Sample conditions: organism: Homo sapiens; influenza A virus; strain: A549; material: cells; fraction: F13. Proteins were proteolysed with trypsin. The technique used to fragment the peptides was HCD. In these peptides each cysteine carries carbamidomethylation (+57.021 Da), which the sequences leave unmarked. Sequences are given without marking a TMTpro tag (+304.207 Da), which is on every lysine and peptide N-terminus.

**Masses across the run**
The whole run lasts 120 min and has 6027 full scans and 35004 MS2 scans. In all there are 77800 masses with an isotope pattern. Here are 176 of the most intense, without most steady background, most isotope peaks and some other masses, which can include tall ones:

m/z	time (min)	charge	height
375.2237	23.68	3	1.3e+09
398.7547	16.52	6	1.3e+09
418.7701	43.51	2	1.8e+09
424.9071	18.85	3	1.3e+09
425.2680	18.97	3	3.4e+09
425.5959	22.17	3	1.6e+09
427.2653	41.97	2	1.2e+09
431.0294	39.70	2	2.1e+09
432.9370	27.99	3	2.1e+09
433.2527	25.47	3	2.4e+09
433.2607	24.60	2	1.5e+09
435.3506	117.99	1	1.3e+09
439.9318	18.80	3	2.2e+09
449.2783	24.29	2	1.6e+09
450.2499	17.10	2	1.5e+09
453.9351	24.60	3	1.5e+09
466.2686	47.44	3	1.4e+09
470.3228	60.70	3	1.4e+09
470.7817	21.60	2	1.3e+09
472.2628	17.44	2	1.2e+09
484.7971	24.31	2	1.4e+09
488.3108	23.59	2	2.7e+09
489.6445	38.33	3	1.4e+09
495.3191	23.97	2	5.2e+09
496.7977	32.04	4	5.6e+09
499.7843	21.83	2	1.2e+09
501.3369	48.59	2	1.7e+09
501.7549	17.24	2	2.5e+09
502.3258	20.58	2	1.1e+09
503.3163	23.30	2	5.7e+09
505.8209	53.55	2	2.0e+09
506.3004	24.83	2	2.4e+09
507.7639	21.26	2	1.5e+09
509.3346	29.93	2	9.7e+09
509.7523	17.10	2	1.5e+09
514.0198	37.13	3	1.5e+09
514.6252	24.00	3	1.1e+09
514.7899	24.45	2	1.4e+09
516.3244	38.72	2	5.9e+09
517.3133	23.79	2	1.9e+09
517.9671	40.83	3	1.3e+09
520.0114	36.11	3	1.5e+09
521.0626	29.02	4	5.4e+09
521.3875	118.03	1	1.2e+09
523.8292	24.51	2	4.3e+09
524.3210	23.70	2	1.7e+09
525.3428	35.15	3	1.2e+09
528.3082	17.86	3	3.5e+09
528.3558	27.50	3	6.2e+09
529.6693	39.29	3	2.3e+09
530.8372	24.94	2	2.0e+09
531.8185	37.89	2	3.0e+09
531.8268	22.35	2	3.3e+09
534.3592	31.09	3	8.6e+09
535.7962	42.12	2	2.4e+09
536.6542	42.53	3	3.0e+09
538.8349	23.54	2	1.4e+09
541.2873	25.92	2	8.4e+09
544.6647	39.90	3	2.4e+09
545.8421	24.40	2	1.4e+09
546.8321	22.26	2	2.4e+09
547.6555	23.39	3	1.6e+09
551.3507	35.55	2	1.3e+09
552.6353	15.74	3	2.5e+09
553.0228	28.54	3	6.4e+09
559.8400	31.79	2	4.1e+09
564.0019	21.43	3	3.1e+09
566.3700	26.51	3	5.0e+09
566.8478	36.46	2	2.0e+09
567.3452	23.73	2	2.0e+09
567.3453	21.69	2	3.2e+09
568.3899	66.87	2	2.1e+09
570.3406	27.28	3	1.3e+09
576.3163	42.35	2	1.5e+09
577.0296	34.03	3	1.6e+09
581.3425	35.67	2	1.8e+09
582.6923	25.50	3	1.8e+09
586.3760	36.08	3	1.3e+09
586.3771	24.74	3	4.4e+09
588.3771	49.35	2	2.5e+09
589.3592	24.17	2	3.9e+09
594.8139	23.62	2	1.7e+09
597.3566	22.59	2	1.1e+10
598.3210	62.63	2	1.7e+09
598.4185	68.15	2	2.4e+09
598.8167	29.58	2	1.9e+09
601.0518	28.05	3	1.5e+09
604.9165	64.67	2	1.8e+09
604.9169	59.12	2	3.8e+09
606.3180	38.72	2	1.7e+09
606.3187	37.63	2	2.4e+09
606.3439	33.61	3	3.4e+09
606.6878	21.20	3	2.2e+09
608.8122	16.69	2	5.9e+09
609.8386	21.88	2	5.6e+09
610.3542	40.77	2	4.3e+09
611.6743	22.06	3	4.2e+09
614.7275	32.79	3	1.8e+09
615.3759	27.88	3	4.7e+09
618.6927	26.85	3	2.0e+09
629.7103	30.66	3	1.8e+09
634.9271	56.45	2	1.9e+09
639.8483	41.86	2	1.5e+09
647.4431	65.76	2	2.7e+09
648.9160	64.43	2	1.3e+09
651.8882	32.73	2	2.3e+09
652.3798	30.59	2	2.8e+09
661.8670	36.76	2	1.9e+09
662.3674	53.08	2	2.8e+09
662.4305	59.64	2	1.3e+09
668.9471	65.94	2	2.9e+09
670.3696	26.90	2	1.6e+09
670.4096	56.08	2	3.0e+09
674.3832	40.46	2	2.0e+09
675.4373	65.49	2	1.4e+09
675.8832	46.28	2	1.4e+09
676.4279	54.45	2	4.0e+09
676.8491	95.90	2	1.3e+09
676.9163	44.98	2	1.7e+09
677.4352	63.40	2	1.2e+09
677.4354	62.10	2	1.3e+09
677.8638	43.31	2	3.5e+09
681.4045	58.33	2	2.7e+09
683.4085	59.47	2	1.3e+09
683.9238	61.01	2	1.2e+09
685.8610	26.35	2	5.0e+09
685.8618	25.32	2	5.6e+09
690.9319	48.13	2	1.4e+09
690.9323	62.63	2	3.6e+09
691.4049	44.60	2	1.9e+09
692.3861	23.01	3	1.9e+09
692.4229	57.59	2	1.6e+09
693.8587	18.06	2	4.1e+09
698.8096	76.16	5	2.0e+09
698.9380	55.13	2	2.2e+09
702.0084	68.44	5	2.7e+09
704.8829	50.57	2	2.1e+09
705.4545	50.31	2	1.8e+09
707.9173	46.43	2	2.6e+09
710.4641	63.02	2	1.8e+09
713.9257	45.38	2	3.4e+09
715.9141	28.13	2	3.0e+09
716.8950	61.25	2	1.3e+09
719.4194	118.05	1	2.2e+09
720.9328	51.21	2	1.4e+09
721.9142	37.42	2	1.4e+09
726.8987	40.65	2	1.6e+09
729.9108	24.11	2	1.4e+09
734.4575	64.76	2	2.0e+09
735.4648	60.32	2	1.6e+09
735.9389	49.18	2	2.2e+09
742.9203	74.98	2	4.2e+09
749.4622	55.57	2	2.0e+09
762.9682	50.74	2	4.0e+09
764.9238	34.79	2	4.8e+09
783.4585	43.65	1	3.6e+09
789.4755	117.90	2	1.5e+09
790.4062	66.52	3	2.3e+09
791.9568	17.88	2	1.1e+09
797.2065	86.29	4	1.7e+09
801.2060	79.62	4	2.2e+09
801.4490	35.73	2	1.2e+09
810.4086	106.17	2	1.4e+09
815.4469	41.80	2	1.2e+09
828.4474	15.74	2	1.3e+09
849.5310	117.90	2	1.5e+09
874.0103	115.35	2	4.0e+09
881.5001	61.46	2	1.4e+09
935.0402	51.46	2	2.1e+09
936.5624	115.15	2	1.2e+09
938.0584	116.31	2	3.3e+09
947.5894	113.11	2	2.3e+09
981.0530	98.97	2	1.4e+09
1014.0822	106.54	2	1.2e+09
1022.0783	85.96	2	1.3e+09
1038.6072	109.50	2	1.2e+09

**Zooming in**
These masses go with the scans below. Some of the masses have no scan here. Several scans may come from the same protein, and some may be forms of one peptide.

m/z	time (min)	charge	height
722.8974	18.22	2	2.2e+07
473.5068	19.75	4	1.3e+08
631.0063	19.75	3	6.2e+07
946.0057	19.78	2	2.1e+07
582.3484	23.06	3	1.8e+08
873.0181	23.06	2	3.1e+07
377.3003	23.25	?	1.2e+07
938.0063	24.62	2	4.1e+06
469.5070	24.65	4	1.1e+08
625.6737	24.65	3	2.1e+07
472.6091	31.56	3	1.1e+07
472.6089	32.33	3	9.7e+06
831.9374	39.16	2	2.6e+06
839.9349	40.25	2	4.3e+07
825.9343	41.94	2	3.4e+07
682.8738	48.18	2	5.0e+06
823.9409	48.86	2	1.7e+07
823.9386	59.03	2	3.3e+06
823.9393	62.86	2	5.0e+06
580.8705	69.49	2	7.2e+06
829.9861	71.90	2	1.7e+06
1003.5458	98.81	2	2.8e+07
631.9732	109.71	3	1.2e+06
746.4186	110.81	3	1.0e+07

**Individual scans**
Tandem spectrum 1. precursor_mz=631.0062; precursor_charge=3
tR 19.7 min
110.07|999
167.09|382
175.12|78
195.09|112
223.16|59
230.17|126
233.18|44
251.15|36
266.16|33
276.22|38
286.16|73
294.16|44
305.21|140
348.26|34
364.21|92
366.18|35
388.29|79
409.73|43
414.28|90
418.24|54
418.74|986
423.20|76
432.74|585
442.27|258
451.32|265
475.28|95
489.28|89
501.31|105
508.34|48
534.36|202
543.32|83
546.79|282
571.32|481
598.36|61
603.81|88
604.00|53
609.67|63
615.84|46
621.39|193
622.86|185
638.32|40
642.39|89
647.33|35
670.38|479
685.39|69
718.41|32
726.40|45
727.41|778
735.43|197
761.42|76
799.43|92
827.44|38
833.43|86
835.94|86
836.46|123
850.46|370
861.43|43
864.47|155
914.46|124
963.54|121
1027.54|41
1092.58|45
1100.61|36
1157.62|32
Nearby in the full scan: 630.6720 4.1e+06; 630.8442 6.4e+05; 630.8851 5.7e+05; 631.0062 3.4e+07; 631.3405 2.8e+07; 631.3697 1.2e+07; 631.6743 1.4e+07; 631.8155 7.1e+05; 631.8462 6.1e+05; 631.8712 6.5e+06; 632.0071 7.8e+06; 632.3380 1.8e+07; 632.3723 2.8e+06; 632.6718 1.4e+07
Interpretation: HEVGHIDNSM[Oxidation]K (0.99)
Peaks accounted for: Imm-H (110.07), b4 (727.41), b5++ (432.74), b2 (571.32), b3 (670.38), internal GH-CO (167.09), y5-CH4SO (850.46), b7++ (546.79), y1 (451.32), b1 (442.27), y2-CH4SO (534.36), y4-CH4SO (735.43), y3-CH4SO (621.39), b5 (864.47), whole tag (305.21), y5 (914.46), y6-CH4SO (963.54), internal GH (195.09), b4++ (364.21), y4 (799.43), a1 (414.28), b6++ (489.28), a3 (642.39), b8++ (603.81), a2 (543.32), internal EVGH (423.20), b2++ (286.16), y3 (685.39), parent-CH4SO+++ (609.67), y2 (598.36), internal HI-CO (223.16), b7 (1092.58), internal VGH (294.16), y6 (1027.54), b9-H2O++ (638.32), internal HI (251.15), y7-CH4SO (1100.61), internal HID (366.18), b9++ (647.33), y8-CH4SO (1157.62)

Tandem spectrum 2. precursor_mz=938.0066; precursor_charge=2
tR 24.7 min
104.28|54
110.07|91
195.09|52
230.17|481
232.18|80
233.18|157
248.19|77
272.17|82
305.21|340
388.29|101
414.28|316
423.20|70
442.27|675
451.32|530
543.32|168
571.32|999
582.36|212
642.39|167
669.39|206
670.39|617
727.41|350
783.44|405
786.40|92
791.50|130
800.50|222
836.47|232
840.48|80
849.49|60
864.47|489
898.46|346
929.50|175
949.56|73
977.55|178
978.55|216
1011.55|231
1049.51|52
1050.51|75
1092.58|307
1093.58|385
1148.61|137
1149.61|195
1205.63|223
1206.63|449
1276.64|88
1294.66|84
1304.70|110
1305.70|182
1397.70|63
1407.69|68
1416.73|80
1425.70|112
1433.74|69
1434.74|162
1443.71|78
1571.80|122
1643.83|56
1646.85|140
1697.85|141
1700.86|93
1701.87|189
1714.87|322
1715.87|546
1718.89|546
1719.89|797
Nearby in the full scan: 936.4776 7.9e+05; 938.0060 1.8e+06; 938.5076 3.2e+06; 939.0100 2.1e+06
Against scan 1, the neutral mass is about 16.00 Da lighter. The peaks in common include scan 1's b1, b2, b3, b4, b5, b7 and y1. Moved by the same mass: that scan's y2 to 582.36, y3 to 669.39, y4 to 783.44, y5 to 898.46, y6 to 1011.55.
Interpretation: HEVGHIDNSMK (0.99)
Peaks accounted for: b2 (571.32), b1 (442.27), b3 (670.39), y1 (451.32), b5 (864.47), b8 (1206.63), y4 (783.44), b7 isotope (1093.58), b4 (727.41), y5 (898.46), whole tag (305.21), a1 (414.28), b7 (1092.58), a5 (836.47), y6 (1011.55), y8 (1205.63), b6 isotope (978.55), y2 (582.36), y3 (669.39), y7 isotope (1149.61), b6 (977.55), parent-NH3++ (929.50), a2 (543.32), a3 (642.39), y7 (1148.61), y9 (1304.70), Imm-H (110.07), a6 (949.56), internal EVGH (423.20), y10 (1433.74), internal GH (195.09)

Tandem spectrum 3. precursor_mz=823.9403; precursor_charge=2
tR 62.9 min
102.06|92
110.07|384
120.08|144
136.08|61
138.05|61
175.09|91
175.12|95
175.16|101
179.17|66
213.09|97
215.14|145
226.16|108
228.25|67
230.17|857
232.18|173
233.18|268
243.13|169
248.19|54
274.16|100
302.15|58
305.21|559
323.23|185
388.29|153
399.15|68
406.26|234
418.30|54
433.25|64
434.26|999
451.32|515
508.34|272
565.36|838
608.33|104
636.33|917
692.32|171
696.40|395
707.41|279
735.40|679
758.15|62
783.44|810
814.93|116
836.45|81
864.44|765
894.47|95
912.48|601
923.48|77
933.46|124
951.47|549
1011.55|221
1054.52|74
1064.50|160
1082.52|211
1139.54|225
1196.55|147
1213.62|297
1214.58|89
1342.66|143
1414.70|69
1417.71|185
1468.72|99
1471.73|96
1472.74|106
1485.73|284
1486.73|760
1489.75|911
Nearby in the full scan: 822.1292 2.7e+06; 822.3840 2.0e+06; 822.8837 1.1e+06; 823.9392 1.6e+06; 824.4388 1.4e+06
Interpretation: EW[Oxidation]VESMGGK (0.90)
Peaks accounted for: b1 (434.26), b2 (636.33), y3 (565.36), y5 (783.44), b4 (864.44), b3 (735.40), y6 (912.48), whole tag (305.21), b5 (951.47), y1 (451.32), y4 (696.40), y8 (1213.62), a3 (707.41), y2 (508.34), a1 (406.26), b7 (1139.54), y7 (1011.55), b6 (1082.52), b6-H2O (1064.50), b8 (1196.55), b5-H2O (933.46), parent-H2O++ (814.93), a2 (608.33), internal W[Oxidation]V-CO (274.16), y6-H2O (894.47), Imm-E (102.06), a4 (836.45), a5 (923.48), a6 (1054.52), internal W[Oxidation]V (302.15)

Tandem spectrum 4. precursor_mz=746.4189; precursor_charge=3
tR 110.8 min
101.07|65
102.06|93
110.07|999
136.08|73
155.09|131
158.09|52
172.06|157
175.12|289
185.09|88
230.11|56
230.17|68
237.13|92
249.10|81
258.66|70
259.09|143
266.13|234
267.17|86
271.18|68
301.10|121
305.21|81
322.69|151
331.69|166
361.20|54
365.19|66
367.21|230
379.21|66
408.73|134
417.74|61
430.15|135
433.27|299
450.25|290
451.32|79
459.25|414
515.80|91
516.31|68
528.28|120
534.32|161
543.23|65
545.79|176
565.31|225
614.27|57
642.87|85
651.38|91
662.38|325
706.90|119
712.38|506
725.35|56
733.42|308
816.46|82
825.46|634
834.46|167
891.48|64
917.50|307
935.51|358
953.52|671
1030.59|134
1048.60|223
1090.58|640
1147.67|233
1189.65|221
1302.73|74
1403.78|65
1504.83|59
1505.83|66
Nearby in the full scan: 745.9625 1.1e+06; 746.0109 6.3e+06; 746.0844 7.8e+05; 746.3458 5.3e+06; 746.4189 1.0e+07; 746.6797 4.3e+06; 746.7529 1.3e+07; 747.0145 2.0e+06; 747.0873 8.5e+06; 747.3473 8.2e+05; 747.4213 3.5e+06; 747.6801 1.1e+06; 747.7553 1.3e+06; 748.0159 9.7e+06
Interpretation: QTQATTLVHQIFGGYLR (0.99)
Peaks accounted for: Imm-H (110.07), y8 (953.52), y9 (1090.58), y7 (825.46), y6 (712.38), b6 (935.51), b3 (662.38), b4 (733.42), b6-H2O (917.50), b1 (433.27), y1 (175.12), internal HQ (266.13), b8 (1147.67), y5 (565.31), b7 (1048.60), y10 (1189.65), y9++ (545.79), b5 (834.46), b2 (534.32), b7-H2O (1030.59), b10++ (706.90), internal VH (237.13), b9++ (642.87), b5-H2O (816.46), whole tag (305.21), y11 (1302.73), Imm-Y (136.08), b2-H2O (516.31), y2-NH3 (271.18), y13 isotope (1505.83), internal HQI (379.21), internal VHQ (365.19), y12 (1403.78), Imm-Q (101.07), y13 (1504.83), internal TQ (230.11), y1-NH3 (158.09)

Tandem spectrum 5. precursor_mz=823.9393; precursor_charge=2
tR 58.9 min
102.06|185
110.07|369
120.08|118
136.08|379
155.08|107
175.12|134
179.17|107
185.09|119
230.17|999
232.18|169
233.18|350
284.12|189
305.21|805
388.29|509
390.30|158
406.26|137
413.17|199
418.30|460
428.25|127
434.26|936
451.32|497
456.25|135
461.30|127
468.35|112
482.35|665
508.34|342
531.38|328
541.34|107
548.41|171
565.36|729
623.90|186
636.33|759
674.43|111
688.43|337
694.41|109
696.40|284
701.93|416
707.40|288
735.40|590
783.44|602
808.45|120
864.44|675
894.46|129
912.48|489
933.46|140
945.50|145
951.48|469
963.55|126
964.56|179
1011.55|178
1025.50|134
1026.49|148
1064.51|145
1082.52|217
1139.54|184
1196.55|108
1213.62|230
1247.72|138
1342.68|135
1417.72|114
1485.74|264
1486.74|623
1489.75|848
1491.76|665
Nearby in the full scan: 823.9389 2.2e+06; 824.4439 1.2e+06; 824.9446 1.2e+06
The same precursor as scan 3, but 4 min earlier. The peaks in common include scan 3's y1, y2, y3, y4, y5, y6, y7 and y8.
Interpretation: EW[Oxidation]VESMGGK (0.90)
Peaks accounted for: b1 (434.26), whole tag (305.21), b2 (636.33), y3 (565.36), b4 (864.44), y5 (783.44), b3 (735.40), y1 (451.32), y6 (912.48), b5 (951.48), y2 (508.34), a3 (707.40), y4 (696.40), y8 (1213.62), b6 (1082.52), Imm-E (102.06), b7 (1139.54), y7 (1011.55), b6-H2O (1064.51), b5-H2O (933.46), a1 (406.26), b8 (1196.55)

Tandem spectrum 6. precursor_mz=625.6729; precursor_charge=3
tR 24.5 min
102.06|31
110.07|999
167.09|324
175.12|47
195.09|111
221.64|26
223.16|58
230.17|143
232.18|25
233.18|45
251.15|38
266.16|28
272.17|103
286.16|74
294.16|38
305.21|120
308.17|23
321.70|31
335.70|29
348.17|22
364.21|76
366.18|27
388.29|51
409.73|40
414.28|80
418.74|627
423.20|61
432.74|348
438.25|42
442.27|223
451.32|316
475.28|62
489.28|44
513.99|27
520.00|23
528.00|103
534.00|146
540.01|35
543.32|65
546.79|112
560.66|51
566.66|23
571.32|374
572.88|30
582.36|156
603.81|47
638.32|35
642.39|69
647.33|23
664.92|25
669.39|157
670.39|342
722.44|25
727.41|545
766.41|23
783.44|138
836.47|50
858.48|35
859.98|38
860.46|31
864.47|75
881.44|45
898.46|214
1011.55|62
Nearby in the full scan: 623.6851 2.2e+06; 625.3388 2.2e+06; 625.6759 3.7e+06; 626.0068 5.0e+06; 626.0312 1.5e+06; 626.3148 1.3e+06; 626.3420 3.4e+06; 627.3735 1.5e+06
The same neutral mass as scan 2, in a different charge state and at about the same time. The peaks in common include scan 2's b4, b5, y1, y2, y3, y4, y5 and y6.
Interpretation: HEVGHIDNSMK (0.99)
Peaks accounted for: Imm-H (110.07), b4 (727.41), b2 (571.32), b5++ (432.74), b3 (670.39), internal GH-CO (167.09), y1 (451.32), b1 (442.27), y5 (898.46), y3 (669.39), y2 (582.36), y4 (783.44), whole tag (305.21), b7++ (546.79), internal GH (195.09), a1 (414.28), b4++ (364.21), b5 (864.47), b2++ (286.16), a3 (642.39), a2 (543.32), y6 (1011.55), internal EVGH (423.20), internal HI-CO (223.16), a5 (836.47), b8++ (603.81), y5-NH3 (881.44), b6++ (489.28), internal HI (251.15), internal VGH (294.16), b9-H2O++ (638.32), Imm-E (102.06), b3++ (335.70), internal HID (366.18), b1++ (221.64), internal GHI (308.17), b9++ (647.33), y4-NH3 (766.41)

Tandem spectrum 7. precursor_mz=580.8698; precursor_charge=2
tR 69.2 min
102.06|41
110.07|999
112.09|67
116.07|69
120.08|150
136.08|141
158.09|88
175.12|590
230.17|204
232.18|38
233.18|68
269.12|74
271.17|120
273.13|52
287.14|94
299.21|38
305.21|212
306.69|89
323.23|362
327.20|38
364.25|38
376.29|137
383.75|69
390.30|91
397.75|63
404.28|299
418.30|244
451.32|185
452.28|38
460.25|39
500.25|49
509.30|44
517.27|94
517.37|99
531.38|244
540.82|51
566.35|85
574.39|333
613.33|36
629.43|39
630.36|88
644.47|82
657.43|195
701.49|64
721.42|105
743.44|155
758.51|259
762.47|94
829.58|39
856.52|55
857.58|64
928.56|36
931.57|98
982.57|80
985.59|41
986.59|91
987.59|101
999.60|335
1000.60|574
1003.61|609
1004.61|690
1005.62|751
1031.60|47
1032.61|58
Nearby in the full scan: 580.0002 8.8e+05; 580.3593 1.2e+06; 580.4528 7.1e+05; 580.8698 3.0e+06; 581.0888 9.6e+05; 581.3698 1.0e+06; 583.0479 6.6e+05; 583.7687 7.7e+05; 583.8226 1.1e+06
Interpretation: LLIGLGDR (0.80)
Peaks accounted for: y1 (175.12), b1 (418.30), b2 (531.38), whole tag (305.21), y7 (743.44), y5 (517.27), a1 (390.30), y6 (630.36), y1-NH3 (158.09), b3 (644.47), Imm-R-NH3 (112.09), b4 (701.49), y5-NH3 (500.25), y4 (460.25), y6-NH3 (613.33)

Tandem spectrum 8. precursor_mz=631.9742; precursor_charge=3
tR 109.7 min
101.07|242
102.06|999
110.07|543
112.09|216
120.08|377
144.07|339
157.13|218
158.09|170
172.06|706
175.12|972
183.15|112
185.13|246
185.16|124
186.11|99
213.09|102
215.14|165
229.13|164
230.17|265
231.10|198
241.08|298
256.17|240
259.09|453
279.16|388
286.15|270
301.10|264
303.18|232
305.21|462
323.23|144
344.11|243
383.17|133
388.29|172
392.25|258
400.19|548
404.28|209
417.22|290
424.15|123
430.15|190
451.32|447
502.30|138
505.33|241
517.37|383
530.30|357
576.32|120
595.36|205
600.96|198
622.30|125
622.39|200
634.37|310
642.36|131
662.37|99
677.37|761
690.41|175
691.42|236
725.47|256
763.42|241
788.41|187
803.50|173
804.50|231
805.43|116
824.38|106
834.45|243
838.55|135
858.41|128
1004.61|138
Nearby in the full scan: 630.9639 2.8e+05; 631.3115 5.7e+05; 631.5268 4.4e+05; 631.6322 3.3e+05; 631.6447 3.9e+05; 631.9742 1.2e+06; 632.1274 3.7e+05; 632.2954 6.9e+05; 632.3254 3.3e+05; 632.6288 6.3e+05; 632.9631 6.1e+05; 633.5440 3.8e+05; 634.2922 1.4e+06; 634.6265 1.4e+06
Interpretation: none found

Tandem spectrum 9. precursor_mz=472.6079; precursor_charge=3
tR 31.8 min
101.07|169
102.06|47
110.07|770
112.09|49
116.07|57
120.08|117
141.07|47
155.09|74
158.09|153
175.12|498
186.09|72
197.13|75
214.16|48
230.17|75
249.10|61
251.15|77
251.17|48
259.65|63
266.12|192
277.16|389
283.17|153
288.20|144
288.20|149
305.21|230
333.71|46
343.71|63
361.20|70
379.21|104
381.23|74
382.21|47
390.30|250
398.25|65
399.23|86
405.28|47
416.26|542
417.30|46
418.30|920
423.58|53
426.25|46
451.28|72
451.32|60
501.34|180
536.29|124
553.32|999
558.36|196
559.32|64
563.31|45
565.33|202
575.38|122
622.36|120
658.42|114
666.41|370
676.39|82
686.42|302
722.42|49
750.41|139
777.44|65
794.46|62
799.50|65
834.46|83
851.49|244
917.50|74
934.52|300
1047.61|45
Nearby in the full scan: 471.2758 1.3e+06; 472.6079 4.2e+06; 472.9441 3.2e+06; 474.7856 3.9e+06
Interpretation: LM[Oxidation]GQIHQLR (0.99)
Peaks accounted for: y4 (553.32), b1 (418.30), Imm-H (110.07), y3 (416.26), y1 (175.12), y4++ (277.16), y5 (666.41), b4-CH4SO (686.42), y8-CH4SO (934.52), a1 (390.30), y7 (851.49), whole tag (305.21), b2 (565.33), b3-CH4SO (558.36), internal HQ (266.12), b2-CH4SO (501.34), Imm-Q (101.07), y1-NH3 (158.09), y2 (288.20), b4 (750.41), y4-NH3 (536.29), b3 (622.36), internal QIH (379.21), y3-NH3 (399.23), y7-NH3 (834.46), internal IH (251.15), parent-CH4SO+++ (451.28), internal GQ (186.09), y6-NH3 (777.44), b5-CH4SO (799.50), y3-H2O (398.25), y6 (794.46), Imm-R-NH3 (112.09), a4 (722.42), y5++ (333.71), y7++ (426.25)

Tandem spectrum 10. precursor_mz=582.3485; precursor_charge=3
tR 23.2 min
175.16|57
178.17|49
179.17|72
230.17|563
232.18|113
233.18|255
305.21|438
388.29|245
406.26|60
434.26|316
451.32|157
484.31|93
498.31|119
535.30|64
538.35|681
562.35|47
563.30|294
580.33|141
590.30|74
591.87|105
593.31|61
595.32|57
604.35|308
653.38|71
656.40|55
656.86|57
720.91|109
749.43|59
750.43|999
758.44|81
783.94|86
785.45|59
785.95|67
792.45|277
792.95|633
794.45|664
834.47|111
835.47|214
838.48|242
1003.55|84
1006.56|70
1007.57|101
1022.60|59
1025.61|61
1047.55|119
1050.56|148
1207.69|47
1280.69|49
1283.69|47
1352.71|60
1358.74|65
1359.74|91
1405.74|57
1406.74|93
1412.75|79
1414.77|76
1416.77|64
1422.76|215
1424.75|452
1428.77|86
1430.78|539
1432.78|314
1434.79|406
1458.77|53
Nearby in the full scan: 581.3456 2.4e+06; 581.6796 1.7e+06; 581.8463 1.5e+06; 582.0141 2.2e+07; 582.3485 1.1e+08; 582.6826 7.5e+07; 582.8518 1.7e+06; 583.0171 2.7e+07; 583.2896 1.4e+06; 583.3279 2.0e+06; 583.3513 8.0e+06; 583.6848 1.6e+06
Interpretation: EEKPDSK (0.99)
Peaks accounted for: y4 (750.43), y2 (538.35), whole tag (305.21), b1 (434.26), b5++ (604.35), b2 (563.30), y1 (451.32), b3++ (498.31), y5++ (591.87), y3 (653.38), a2 (535.30), a1 (406.26), y6++ (656.40), b5 (1207.69)

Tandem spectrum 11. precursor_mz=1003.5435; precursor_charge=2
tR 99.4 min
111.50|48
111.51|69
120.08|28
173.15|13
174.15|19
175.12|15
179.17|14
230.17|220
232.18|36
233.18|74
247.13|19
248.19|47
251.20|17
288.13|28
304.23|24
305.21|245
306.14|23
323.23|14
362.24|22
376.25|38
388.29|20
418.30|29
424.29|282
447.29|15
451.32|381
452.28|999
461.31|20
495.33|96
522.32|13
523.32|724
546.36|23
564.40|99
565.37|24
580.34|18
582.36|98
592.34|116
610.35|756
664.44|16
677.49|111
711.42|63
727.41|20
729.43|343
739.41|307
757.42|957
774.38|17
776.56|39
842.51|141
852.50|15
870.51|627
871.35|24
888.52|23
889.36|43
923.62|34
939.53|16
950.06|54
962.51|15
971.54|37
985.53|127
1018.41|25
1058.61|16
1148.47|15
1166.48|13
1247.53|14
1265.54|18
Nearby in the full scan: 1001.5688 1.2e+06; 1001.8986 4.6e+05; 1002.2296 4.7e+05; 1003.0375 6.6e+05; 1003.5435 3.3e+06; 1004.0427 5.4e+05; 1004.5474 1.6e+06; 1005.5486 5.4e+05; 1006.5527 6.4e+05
Interpretation: unknown

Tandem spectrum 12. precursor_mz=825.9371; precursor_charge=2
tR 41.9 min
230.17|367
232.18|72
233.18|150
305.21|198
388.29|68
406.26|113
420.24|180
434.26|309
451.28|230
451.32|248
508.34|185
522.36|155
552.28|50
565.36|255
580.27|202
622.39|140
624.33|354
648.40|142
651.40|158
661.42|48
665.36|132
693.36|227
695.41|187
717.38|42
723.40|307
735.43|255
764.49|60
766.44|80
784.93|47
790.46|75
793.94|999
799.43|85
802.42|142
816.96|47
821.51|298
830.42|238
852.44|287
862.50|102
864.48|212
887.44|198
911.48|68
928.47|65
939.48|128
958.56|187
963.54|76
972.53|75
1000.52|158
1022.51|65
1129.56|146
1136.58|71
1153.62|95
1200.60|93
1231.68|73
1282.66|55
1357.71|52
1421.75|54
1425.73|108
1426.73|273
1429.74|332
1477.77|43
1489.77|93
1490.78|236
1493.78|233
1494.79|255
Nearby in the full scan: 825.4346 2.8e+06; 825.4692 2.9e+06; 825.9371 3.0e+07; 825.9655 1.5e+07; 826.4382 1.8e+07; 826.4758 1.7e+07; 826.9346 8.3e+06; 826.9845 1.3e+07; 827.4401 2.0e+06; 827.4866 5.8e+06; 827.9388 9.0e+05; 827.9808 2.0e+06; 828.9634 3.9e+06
Against scan 3, the neutral mass is about 3.99 Da heavier. The peaks in common include scan 3's b1, y1, y2 and y3.
Interpretation: EW[Trp->Kynurenin]VESM[Oxidation]GGK (0.90)
Peaks accounted for: parent-CH4SO++ (793.94), b2 (624.33), b1 (434.26), b3 (723.40), b4 (852.44), y3 (565.36), y5-CH4SO (735.43), y1 (451.32), y6-CH4SO (864.48), whole tag (305.21), a3 (695.41), y2 (508.34), y4-CH4SO (648.40), b5 (939.48), a1 (406.26), y8-CH4SO (1153.62), y8-NH3 (1200.60), y5 (799.43), y7-CH4SO (963.54), a5 (911.48), y6 (928.47), b6-CH4SO (1022.51)

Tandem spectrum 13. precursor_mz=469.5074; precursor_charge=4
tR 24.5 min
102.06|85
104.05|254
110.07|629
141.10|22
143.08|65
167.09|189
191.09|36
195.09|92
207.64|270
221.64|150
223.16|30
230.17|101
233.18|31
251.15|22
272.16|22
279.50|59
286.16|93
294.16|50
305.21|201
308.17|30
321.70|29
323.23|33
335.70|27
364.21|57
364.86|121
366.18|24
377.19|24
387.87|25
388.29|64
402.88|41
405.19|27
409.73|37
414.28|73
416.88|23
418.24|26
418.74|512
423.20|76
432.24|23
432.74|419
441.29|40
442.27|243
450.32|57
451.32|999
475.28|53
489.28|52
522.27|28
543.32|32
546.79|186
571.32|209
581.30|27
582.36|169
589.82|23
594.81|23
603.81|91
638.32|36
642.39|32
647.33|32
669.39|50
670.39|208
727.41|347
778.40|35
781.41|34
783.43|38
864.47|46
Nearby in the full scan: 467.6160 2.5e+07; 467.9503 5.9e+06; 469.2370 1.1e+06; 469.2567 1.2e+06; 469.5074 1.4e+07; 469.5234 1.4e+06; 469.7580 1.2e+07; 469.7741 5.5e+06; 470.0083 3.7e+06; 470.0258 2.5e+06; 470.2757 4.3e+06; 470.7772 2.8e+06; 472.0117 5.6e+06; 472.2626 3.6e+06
Same neutral mass as scan 2, at another charge and at about the same time. Shared peaks include scan 2's b1, b2, b3, b4, b5, y1, y2 and y3.
Interpretation: HEVGHIDNSMK (0.99)
Peaks accounted for: y1 (451.32), Imm-H (110.07), b5++ (432.74), b4 (727.41), Imm-M (104.05), b1 (442.27), b2 (571.32), b3 (670.39), whole tag (305.21), internal GH-CO (167.09), b7++ (546.79), y2 (582.36), b1++ (221.64), b7+++ (364.86), b2++ (286.16), internal GH (195.09), b8++ (603.81), Imm-E (102.06), internal EVGH (423.20), a1 (414.28), b4++ (364.21), b6++ (489.28), internal VGH (294.16), y3 (669.39), b5 (864.47), b8+++ (402.88), b9-H2O++ (638.32), a2 (543.32), a3 (642.39), b9++ (647.33), internal HI-CO (223.16), internal GHI (308.17), b3++ (335.70), internal HID (366.18), b8-H2O++ (594.81), internal HI (251.15)

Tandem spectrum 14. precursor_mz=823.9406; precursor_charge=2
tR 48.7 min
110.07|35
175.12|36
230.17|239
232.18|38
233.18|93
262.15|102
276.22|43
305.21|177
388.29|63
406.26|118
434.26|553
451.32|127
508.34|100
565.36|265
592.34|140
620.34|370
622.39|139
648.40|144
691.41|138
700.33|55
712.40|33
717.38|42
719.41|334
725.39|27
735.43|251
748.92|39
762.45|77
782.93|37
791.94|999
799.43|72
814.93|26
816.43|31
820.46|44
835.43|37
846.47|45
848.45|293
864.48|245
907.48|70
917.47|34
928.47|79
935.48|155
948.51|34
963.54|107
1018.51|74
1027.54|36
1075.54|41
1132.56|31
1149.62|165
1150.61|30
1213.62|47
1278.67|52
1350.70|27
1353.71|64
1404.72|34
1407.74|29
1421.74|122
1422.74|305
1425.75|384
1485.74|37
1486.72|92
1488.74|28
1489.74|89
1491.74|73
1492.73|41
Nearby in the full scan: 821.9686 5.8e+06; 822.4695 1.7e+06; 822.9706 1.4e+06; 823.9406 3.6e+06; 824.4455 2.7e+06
Same precursor as scan 3, but 14 min earlier. A modification may sit on another residue here, which would move the fragments between the two sites. Recurring here: scan 3's b1, y1, y2, y3 and y8.
Interpretation: EWVESM[Oxidation]GGK (0.99)
Peaks accounted for: parent-CH4SO++ (791.94), b1 (434.26), b2 (620.34), b3 (719.41), b4 (848.45), y3 (565.36), y5-CH4SO (735.43), y6-CH4SO (864.48), whole tag (305.21), y8-CH4SO (1149.62), b5 (935.48), y4-CH4SO (648.40), a2 (592.34), a3 (691.41), y1 (451.32), a1 (406.26), y7-CH4SO (963.54), y2 (508.34), y6 (928.47), b6-CH4SO (1018.51), y5 (799.43), a5 (907.48), y8 (1213.62), a4 (820.46), b7-CH4SO (1075.54), y7 (1027.54), b5-H2O (917.47), y4 (712.40), b8-CH4SO (1132.56), parent-H2O++ (814.93)

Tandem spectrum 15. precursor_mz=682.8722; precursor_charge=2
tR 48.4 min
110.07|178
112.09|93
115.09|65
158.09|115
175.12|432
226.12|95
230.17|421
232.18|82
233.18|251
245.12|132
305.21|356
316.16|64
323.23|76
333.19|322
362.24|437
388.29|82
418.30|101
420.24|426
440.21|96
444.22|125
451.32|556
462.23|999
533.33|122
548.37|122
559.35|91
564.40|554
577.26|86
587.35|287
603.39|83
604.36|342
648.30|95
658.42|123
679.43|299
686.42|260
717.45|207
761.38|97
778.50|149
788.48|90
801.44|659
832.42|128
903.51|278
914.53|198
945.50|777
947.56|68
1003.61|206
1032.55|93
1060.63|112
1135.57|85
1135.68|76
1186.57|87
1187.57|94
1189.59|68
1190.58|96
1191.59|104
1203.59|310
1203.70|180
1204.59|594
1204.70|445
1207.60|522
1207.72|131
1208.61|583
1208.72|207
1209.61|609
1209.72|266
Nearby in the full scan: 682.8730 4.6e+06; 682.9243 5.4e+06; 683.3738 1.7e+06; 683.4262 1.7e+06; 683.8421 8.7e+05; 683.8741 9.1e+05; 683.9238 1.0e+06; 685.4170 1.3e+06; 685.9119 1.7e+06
Interpretation: DLALADEASR (0.99)
Peaks accounted for: y4 (462.23), y9 (945.50), y1 (175.12), b1 (420.24), whole tag (305.21), b3 (604.36), y3 (333.19), b6 (903.51), b4 (717.45), y2-NH3 (245.12), y8 (832.42), y4-H2O (444.22), b2 (533.33), y1-NH3 (158.09), y7 (761.38), y6 (648.30), Imm-R-NH3 (112.09), b7 (1032.55), b5 (788.48), y5 (577.26), y3-NH3 (316.16)
Probable second peptide in the scan: GPQIDVK, charge 2, m/z 682.92; its peaks: y1 (451.32), b3 (587.35), y4 (778.50), b6 (914.53), y6 (1003.61)

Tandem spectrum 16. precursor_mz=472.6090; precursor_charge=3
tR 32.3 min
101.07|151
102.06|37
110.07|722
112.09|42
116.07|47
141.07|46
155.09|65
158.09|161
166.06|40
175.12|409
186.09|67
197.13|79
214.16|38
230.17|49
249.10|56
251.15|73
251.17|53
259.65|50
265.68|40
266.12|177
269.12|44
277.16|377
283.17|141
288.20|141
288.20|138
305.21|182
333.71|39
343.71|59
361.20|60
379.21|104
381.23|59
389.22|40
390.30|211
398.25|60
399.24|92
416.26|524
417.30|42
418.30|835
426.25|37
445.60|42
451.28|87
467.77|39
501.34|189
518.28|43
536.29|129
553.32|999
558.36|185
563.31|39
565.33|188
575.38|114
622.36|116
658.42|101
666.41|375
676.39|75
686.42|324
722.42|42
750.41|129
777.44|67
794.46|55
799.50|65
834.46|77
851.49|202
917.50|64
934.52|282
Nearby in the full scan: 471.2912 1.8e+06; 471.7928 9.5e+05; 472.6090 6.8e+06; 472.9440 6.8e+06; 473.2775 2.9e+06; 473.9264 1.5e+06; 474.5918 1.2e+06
The same precursor as scan 9. Shared peaks include that scan's y3, y4, y4++, y5, y5++, y6, y7 and y7++.
Interpretation: LM[Oxidation]GQIHQLR (0.99)
Peaks accounted for: y4 (553.32), b1 (418.30), Imm-H (110.07), y3 (416.26), y1 (175.12), y4++ (277.16), y5 (666.41), b4-CH4SO (686.42), y8-CH4SO (934.52), a1 (390.30), y7 (851.49), b2-CH4SO (501.34), b2 (565.33), b3-CH4SO (558.36), whole tag (305.21), internal HQ (266.12), y1-NH3 (158.09), Imm-Q (101.07), y2 (288.20), y4-NH3 (536.29), b4 (750.41), b3 (622.36), internal QIH (379.21), y3-NH3 (399.24), parent-CH4SO+++ (451.28), y7-NH3 (834.46), internal IH (251.15), internal GQ (186.09), y6-NH3 (777.44), b5-CH4SO (799.50), y3-H2O (398.25), y6 (794.46), a4 (722.42), Imm-R-NH3 (112.09), y6-NH3++ (389.22), y5++ (333.71), y7++ (426.25)

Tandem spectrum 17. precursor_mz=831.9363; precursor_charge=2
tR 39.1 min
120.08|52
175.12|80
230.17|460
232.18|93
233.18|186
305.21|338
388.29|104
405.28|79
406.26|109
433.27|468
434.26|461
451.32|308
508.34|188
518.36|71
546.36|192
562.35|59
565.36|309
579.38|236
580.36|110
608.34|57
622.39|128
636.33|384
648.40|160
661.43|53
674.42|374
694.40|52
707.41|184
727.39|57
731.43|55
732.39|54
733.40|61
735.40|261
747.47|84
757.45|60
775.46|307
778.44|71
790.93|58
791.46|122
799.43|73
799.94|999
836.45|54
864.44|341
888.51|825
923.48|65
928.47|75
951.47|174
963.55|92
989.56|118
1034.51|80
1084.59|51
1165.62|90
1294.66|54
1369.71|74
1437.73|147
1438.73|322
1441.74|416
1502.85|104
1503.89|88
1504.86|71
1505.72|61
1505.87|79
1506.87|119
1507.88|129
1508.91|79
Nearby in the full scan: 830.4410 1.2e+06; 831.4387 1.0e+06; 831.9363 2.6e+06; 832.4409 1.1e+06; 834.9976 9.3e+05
Compared with scan 14, this peptide measures about 15.99 Da heavier. Shared peaks include scan 14's b1, y1, y2, y3, y5 and y6. Shifted by that mass: scan 14's b2 to 636.33, b3 to 735.40, b4 to 864.44, b5 to 951.47.
Interpretation: EW[Oxidation]VESM[Oxidation]GGK (0.90)
Peaks accounted for: parent-CH4SO++ (799.94), b1 (434.26), b2 (636.33), b4 (864.44), whole tag (305.21), y3 (565.36), y1 (451.32), b3 (735.40), y2 (508.34), a3 (707.41), b5 (951.47), y4-CH4SO (648.40), a1 (406.26), y7-CH4SO (963.55), y8-CH4SO (1165.62), b6-CH4SO (1034.51), y6 (928.47), y5 (799.43), a5 (923.48), a2 (608.34), a4 (836.45)

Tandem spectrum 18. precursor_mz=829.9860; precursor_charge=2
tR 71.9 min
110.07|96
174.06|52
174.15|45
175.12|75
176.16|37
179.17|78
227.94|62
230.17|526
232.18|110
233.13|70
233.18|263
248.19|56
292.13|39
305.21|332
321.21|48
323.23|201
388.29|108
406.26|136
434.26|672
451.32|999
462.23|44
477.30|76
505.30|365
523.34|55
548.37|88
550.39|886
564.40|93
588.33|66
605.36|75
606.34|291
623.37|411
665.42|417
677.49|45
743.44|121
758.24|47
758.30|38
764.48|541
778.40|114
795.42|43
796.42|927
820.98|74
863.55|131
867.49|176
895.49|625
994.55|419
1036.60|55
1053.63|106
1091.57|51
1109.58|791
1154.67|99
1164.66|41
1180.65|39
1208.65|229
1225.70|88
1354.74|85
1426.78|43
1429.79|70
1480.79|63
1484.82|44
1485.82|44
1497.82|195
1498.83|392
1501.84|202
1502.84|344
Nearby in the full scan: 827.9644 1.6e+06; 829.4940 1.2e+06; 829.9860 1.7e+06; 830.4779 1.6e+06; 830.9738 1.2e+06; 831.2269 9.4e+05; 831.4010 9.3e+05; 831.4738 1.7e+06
Interpretation: EATW[Trp->Kynurenin]VVDVK (0.90)
Peaks accounted for: y1 (451.32), b4 (796.42), y2 (550.39), b7 (1109.58), b1 (434.26), b5 (895.49), y4 (764.48), b6 (994.55), y3 (665.42), b2 (505.30), whole tag (305.21), b3 (606.34), b8 (1208.65), a5 (867.49), a1 (406.26), y5 (863.55), b4-H2O (778.40), y6 (1053.63), y7 (1154.67), y8 (1225.70), a2 (477.30), parent-H2O++ (820.98), b3-H2O (588.33), y6-NH3 (1036.60), b7-H2O (1091.57), internal ATW[Trp->Kynurenin]V (462.23), internal TW[Trp->Kynurenin] (292.13), a8 (1180.65)

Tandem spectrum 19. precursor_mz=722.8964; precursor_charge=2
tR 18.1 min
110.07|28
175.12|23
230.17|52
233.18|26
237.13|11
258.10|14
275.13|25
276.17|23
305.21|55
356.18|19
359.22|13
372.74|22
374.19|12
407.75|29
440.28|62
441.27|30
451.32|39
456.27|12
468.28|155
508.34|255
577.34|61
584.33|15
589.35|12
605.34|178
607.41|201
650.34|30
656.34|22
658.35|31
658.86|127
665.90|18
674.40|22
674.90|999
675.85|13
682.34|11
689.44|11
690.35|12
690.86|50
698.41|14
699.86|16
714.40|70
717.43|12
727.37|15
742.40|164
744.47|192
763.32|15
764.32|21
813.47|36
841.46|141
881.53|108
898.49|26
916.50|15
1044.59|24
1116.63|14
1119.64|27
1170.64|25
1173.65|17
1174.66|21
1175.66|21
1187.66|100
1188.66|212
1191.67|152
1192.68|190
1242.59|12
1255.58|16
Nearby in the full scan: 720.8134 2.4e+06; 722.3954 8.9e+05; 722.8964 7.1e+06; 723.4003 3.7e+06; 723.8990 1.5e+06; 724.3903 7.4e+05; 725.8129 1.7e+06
Interpretation: unidentified

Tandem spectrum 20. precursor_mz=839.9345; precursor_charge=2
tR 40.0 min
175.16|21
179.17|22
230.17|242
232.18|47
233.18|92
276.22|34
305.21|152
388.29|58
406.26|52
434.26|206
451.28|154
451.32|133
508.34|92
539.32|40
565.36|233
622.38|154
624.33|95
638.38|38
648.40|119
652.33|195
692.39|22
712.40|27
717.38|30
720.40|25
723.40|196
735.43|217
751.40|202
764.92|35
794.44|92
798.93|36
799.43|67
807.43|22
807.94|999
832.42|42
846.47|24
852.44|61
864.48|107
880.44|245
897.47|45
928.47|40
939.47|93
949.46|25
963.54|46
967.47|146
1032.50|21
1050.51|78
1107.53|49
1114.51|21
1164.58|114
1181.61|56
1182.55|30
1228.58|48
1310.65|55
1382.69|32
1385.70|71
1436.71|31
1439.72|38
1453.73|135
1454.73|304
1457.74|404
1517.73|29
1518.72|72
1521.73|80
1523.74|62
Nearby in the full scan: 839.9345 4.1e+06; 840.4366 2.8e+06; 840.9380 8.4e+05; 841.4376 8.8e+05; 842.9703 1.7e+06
Against scan 17, the neutral mass is about 16.00 Da heavier. The peaks in common include that scan's b1, y1, y2, y3, y5 and y6. Shifted by that mass: scan 17's b2 to 652.33, b3 to 751.40, b4 to 880.44, b5 to 967.47.
Interpretation: EW[Dioxidation]VESM[Oxidation]GGK (0.90)
Peaks accounted for: parent-CH4SO++ (807.94), b4 (880.44), y3 (565.36), y5-CH4SO (735.43), b1 (434.26), b3 (751.40), a3 (723.40), b2 (652.33), whole tag (305.21), b5 (967.47), y1 (451.32), y4-CH4SO (648.40), y6-CH4SO (864.48), a2 (624.33), a5 (939.47), y2 (508.34), b6-CH4SO (1050.51), y5 (799.43), a4 (852.44), y8-CH4SO (1181.61), a1 (406.26), b7-CH4SO (1107.53), y8-NH3 (1228.58), y7-CH4SO (963.54), y6 (928.47), y4 (712.40), b5-H2O (949.46), b6 (1114.51)

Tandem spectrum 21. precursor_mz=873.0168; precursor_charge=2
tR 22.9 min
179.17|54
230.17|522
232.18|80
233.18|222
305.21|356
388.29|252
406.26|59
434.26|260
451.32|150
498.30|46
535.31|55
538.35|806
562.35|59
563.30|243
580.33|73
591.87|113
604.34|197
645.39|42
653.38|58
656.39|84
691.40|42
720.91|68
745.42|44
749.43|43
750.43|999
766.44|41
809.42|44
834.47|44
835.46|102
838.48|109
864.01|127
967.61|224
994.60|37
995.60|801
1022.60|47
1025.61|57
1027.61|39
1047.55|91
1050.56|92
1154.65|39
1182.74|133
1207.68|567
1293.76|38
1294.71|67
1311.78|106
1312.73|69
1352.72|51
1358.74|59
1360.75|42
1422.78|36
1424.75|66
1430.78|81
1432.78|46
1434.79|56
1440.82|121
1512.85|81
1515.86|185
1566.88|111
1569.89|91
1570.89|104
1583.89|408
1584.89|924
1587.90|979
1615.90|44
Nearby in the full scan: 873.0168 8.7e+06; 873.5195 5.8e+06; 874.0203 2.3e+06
The same neutral mass as scan 10, at another charge and at about the same time. Recurring here: scan 10's b5, b5++, y1, y2, y3, y4, y5++ and y6++.
Interpretation: EEKPDSK (0.99)
Peaks accounted for: y4 (750.43), y2 (538.35), b3 (995.60), b5 (1207.68), whole tag (305.21), b1 (434.26), b2 (563.30), a3 (967.61), b5++ (604.34), y1 (451.32), y5 (1182.74), parent-H2O++ (864.01), y5++ (591.87), y6 (1311.78), y6++ (656.39), b6 (1294.71), a1 (406.26), internal EK (562.35), y3 (653.38), a2 (535.31), internal KPD (645.39), y6-H2O (1293.76)

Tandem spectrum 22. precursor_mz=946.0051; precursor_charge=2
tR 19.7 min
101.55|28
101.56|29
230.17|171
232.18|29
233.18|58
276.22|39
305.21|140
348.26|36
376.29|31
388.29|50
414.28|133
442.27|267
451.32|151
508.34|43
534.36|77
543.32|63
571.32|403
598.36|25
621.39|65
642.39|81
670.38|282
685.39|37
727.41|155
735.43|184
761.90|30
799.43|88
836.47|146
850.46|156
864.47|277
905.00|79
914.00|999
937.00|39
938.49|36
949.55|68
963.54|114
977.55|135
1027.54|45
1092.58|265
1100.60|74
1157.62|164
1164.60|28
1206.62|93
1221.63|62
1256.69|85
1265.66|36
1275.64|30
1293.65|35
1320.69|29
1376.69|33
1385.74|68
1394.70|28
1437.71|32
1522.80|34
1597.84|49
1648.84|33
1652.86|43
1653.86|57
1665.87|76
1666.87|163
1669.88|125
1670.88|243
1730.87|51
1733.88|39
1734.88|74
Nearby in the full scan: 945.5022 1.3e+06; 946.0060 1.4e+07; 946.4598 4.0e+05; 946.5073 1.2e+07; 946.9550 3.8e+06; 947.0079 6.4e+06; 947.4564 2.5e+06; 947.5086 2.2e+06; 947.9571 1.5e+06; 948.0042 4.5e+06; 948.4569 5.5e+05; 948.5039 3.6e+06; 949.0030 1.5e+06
The same neutral mass as scan 1, in a different charge state and at about the same time. The peaks in common include that scan's b4, b5, b7, y1, y2, y3, y4 and y6.
Interpretation: HEVGHIDNSM[Oxidation]K (0.99)
Peaks accounted for: parent-CH4SO++ (914.00), b2 (571.32), b3 (670.38), b5 (864.47), b1 (442.27), b7 (1092.58), y4-CH4SO (735.43), y8-CH4SO (1157.62), y5-CH4SO (850.46), b4 (727.41), y1 (451.32), a5 (836.47), whole tag (305.21), b6 (977.55), a1 (414.28), y6-CH4SO (963.54), b8 (1206.62), y4 (799.43), y9-CH4SO (1256.69), a3 (642.39), y2-CH4SO (534.36), y7-CH4SO (1100.60), a6 (949.55), y10-CH4SO (1385.74), y3-CH4SO (621.39), a2 (543.32), y8 (1221.63), y6 (1027.54), parent-H2O++ (937.00), y3 (685.39), a9 (1265.66), b9 (1293.65), b10-CH4SO (1376.69), b9-H2O (1275.64), y9 (1320.69), y7 (1164.60), y2 (598.36)

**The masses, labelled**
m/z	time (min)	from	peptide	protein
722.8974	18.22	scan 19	unassigned	-
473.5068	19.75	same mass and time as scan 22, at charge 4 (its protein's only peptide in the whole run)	HEVGHIDNSM[Oxidation]K	ERGIC1 (rests on one peptide)
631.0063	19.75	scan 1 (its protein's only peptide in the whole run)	HEVGHIDNSM[Oxidation]K	ERGIC1 (rests on one peptide)
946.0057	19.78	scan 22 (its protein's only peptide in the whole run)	HEVGHIDNSM[Oxidation]K	ERGIC1 (rests on one peptide)
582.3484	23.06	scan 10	EEKPDSK	ST13P5 (or a close relative)
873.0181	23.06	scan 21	EEKPDSK	ST13P5 (or a close relative)
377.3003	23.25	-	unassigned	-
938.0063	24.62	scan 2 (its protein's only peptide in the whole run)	HEVGHIDNSMK	ERGIC1 (rests on one peptide)
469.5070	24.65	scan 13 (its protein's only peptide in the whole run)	HEVGHIDNSMK	ERGIC1 (rests on one peptide)
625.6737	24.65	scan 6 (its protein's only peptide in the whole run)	HEVGHIDNSMK	ERGIC1 (rests on one peptide)
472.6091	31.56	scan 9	LM[Oxidation]GQIHQLR	GOLGA5
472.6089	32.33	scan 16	LM[Oxidation]GQIHQLR	GOLGA5
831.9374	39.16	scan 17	EW[Oxidation]VESM[Oxidation]GGK	ST13P5 (or a close relative)
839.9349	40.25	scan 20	EW[Dioxidation]VESM[Oxidation]GGK	ST13P5 (or a close relative)
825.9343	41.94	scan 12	EW[Trp->Kynurenin]VESM[Oxidation]GGK	ST13P5 (or a close relative)
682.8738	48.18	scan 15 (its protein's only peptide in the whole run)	DLALADEASR	SIRT6 (rests on one peptide)
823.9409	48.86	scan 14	EWVESM[Oxidation]GGK	ST13P5 (or a close relative)
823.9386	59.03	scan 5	EW[Oxidation]VESMGGK	ST13P5 (or a close relative)
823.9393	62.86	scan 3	EW[Oxidation]VESMGGK	ST13P5 (or a close relative)
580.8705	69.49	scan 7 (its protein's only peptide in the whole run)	LLIGLGDR (uncertain)	STRC, if the peptide is right (rests on one peptide)
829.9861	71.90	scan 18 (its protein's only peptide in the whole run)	EATW[Trp->Kynurenin]VVDVK	SCP2 (rests on one peptide)
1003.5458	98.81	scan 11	unassigned	-
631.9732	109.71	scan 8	unassigned	-
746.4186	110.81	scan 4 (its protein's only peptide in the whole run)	QTQATTLVHQIFGGYLR	USP36 (rests on one peptide)

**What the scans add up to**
- Scans 3, 5, 10, 12, 14, 17, 20 and 21: 2 peptides of Putative protein FAM10A5 (ST13P5, Q8NFI4). These scans cover residues 33-41 and 57-63 of its 369 residues. Each could also come from a close relative.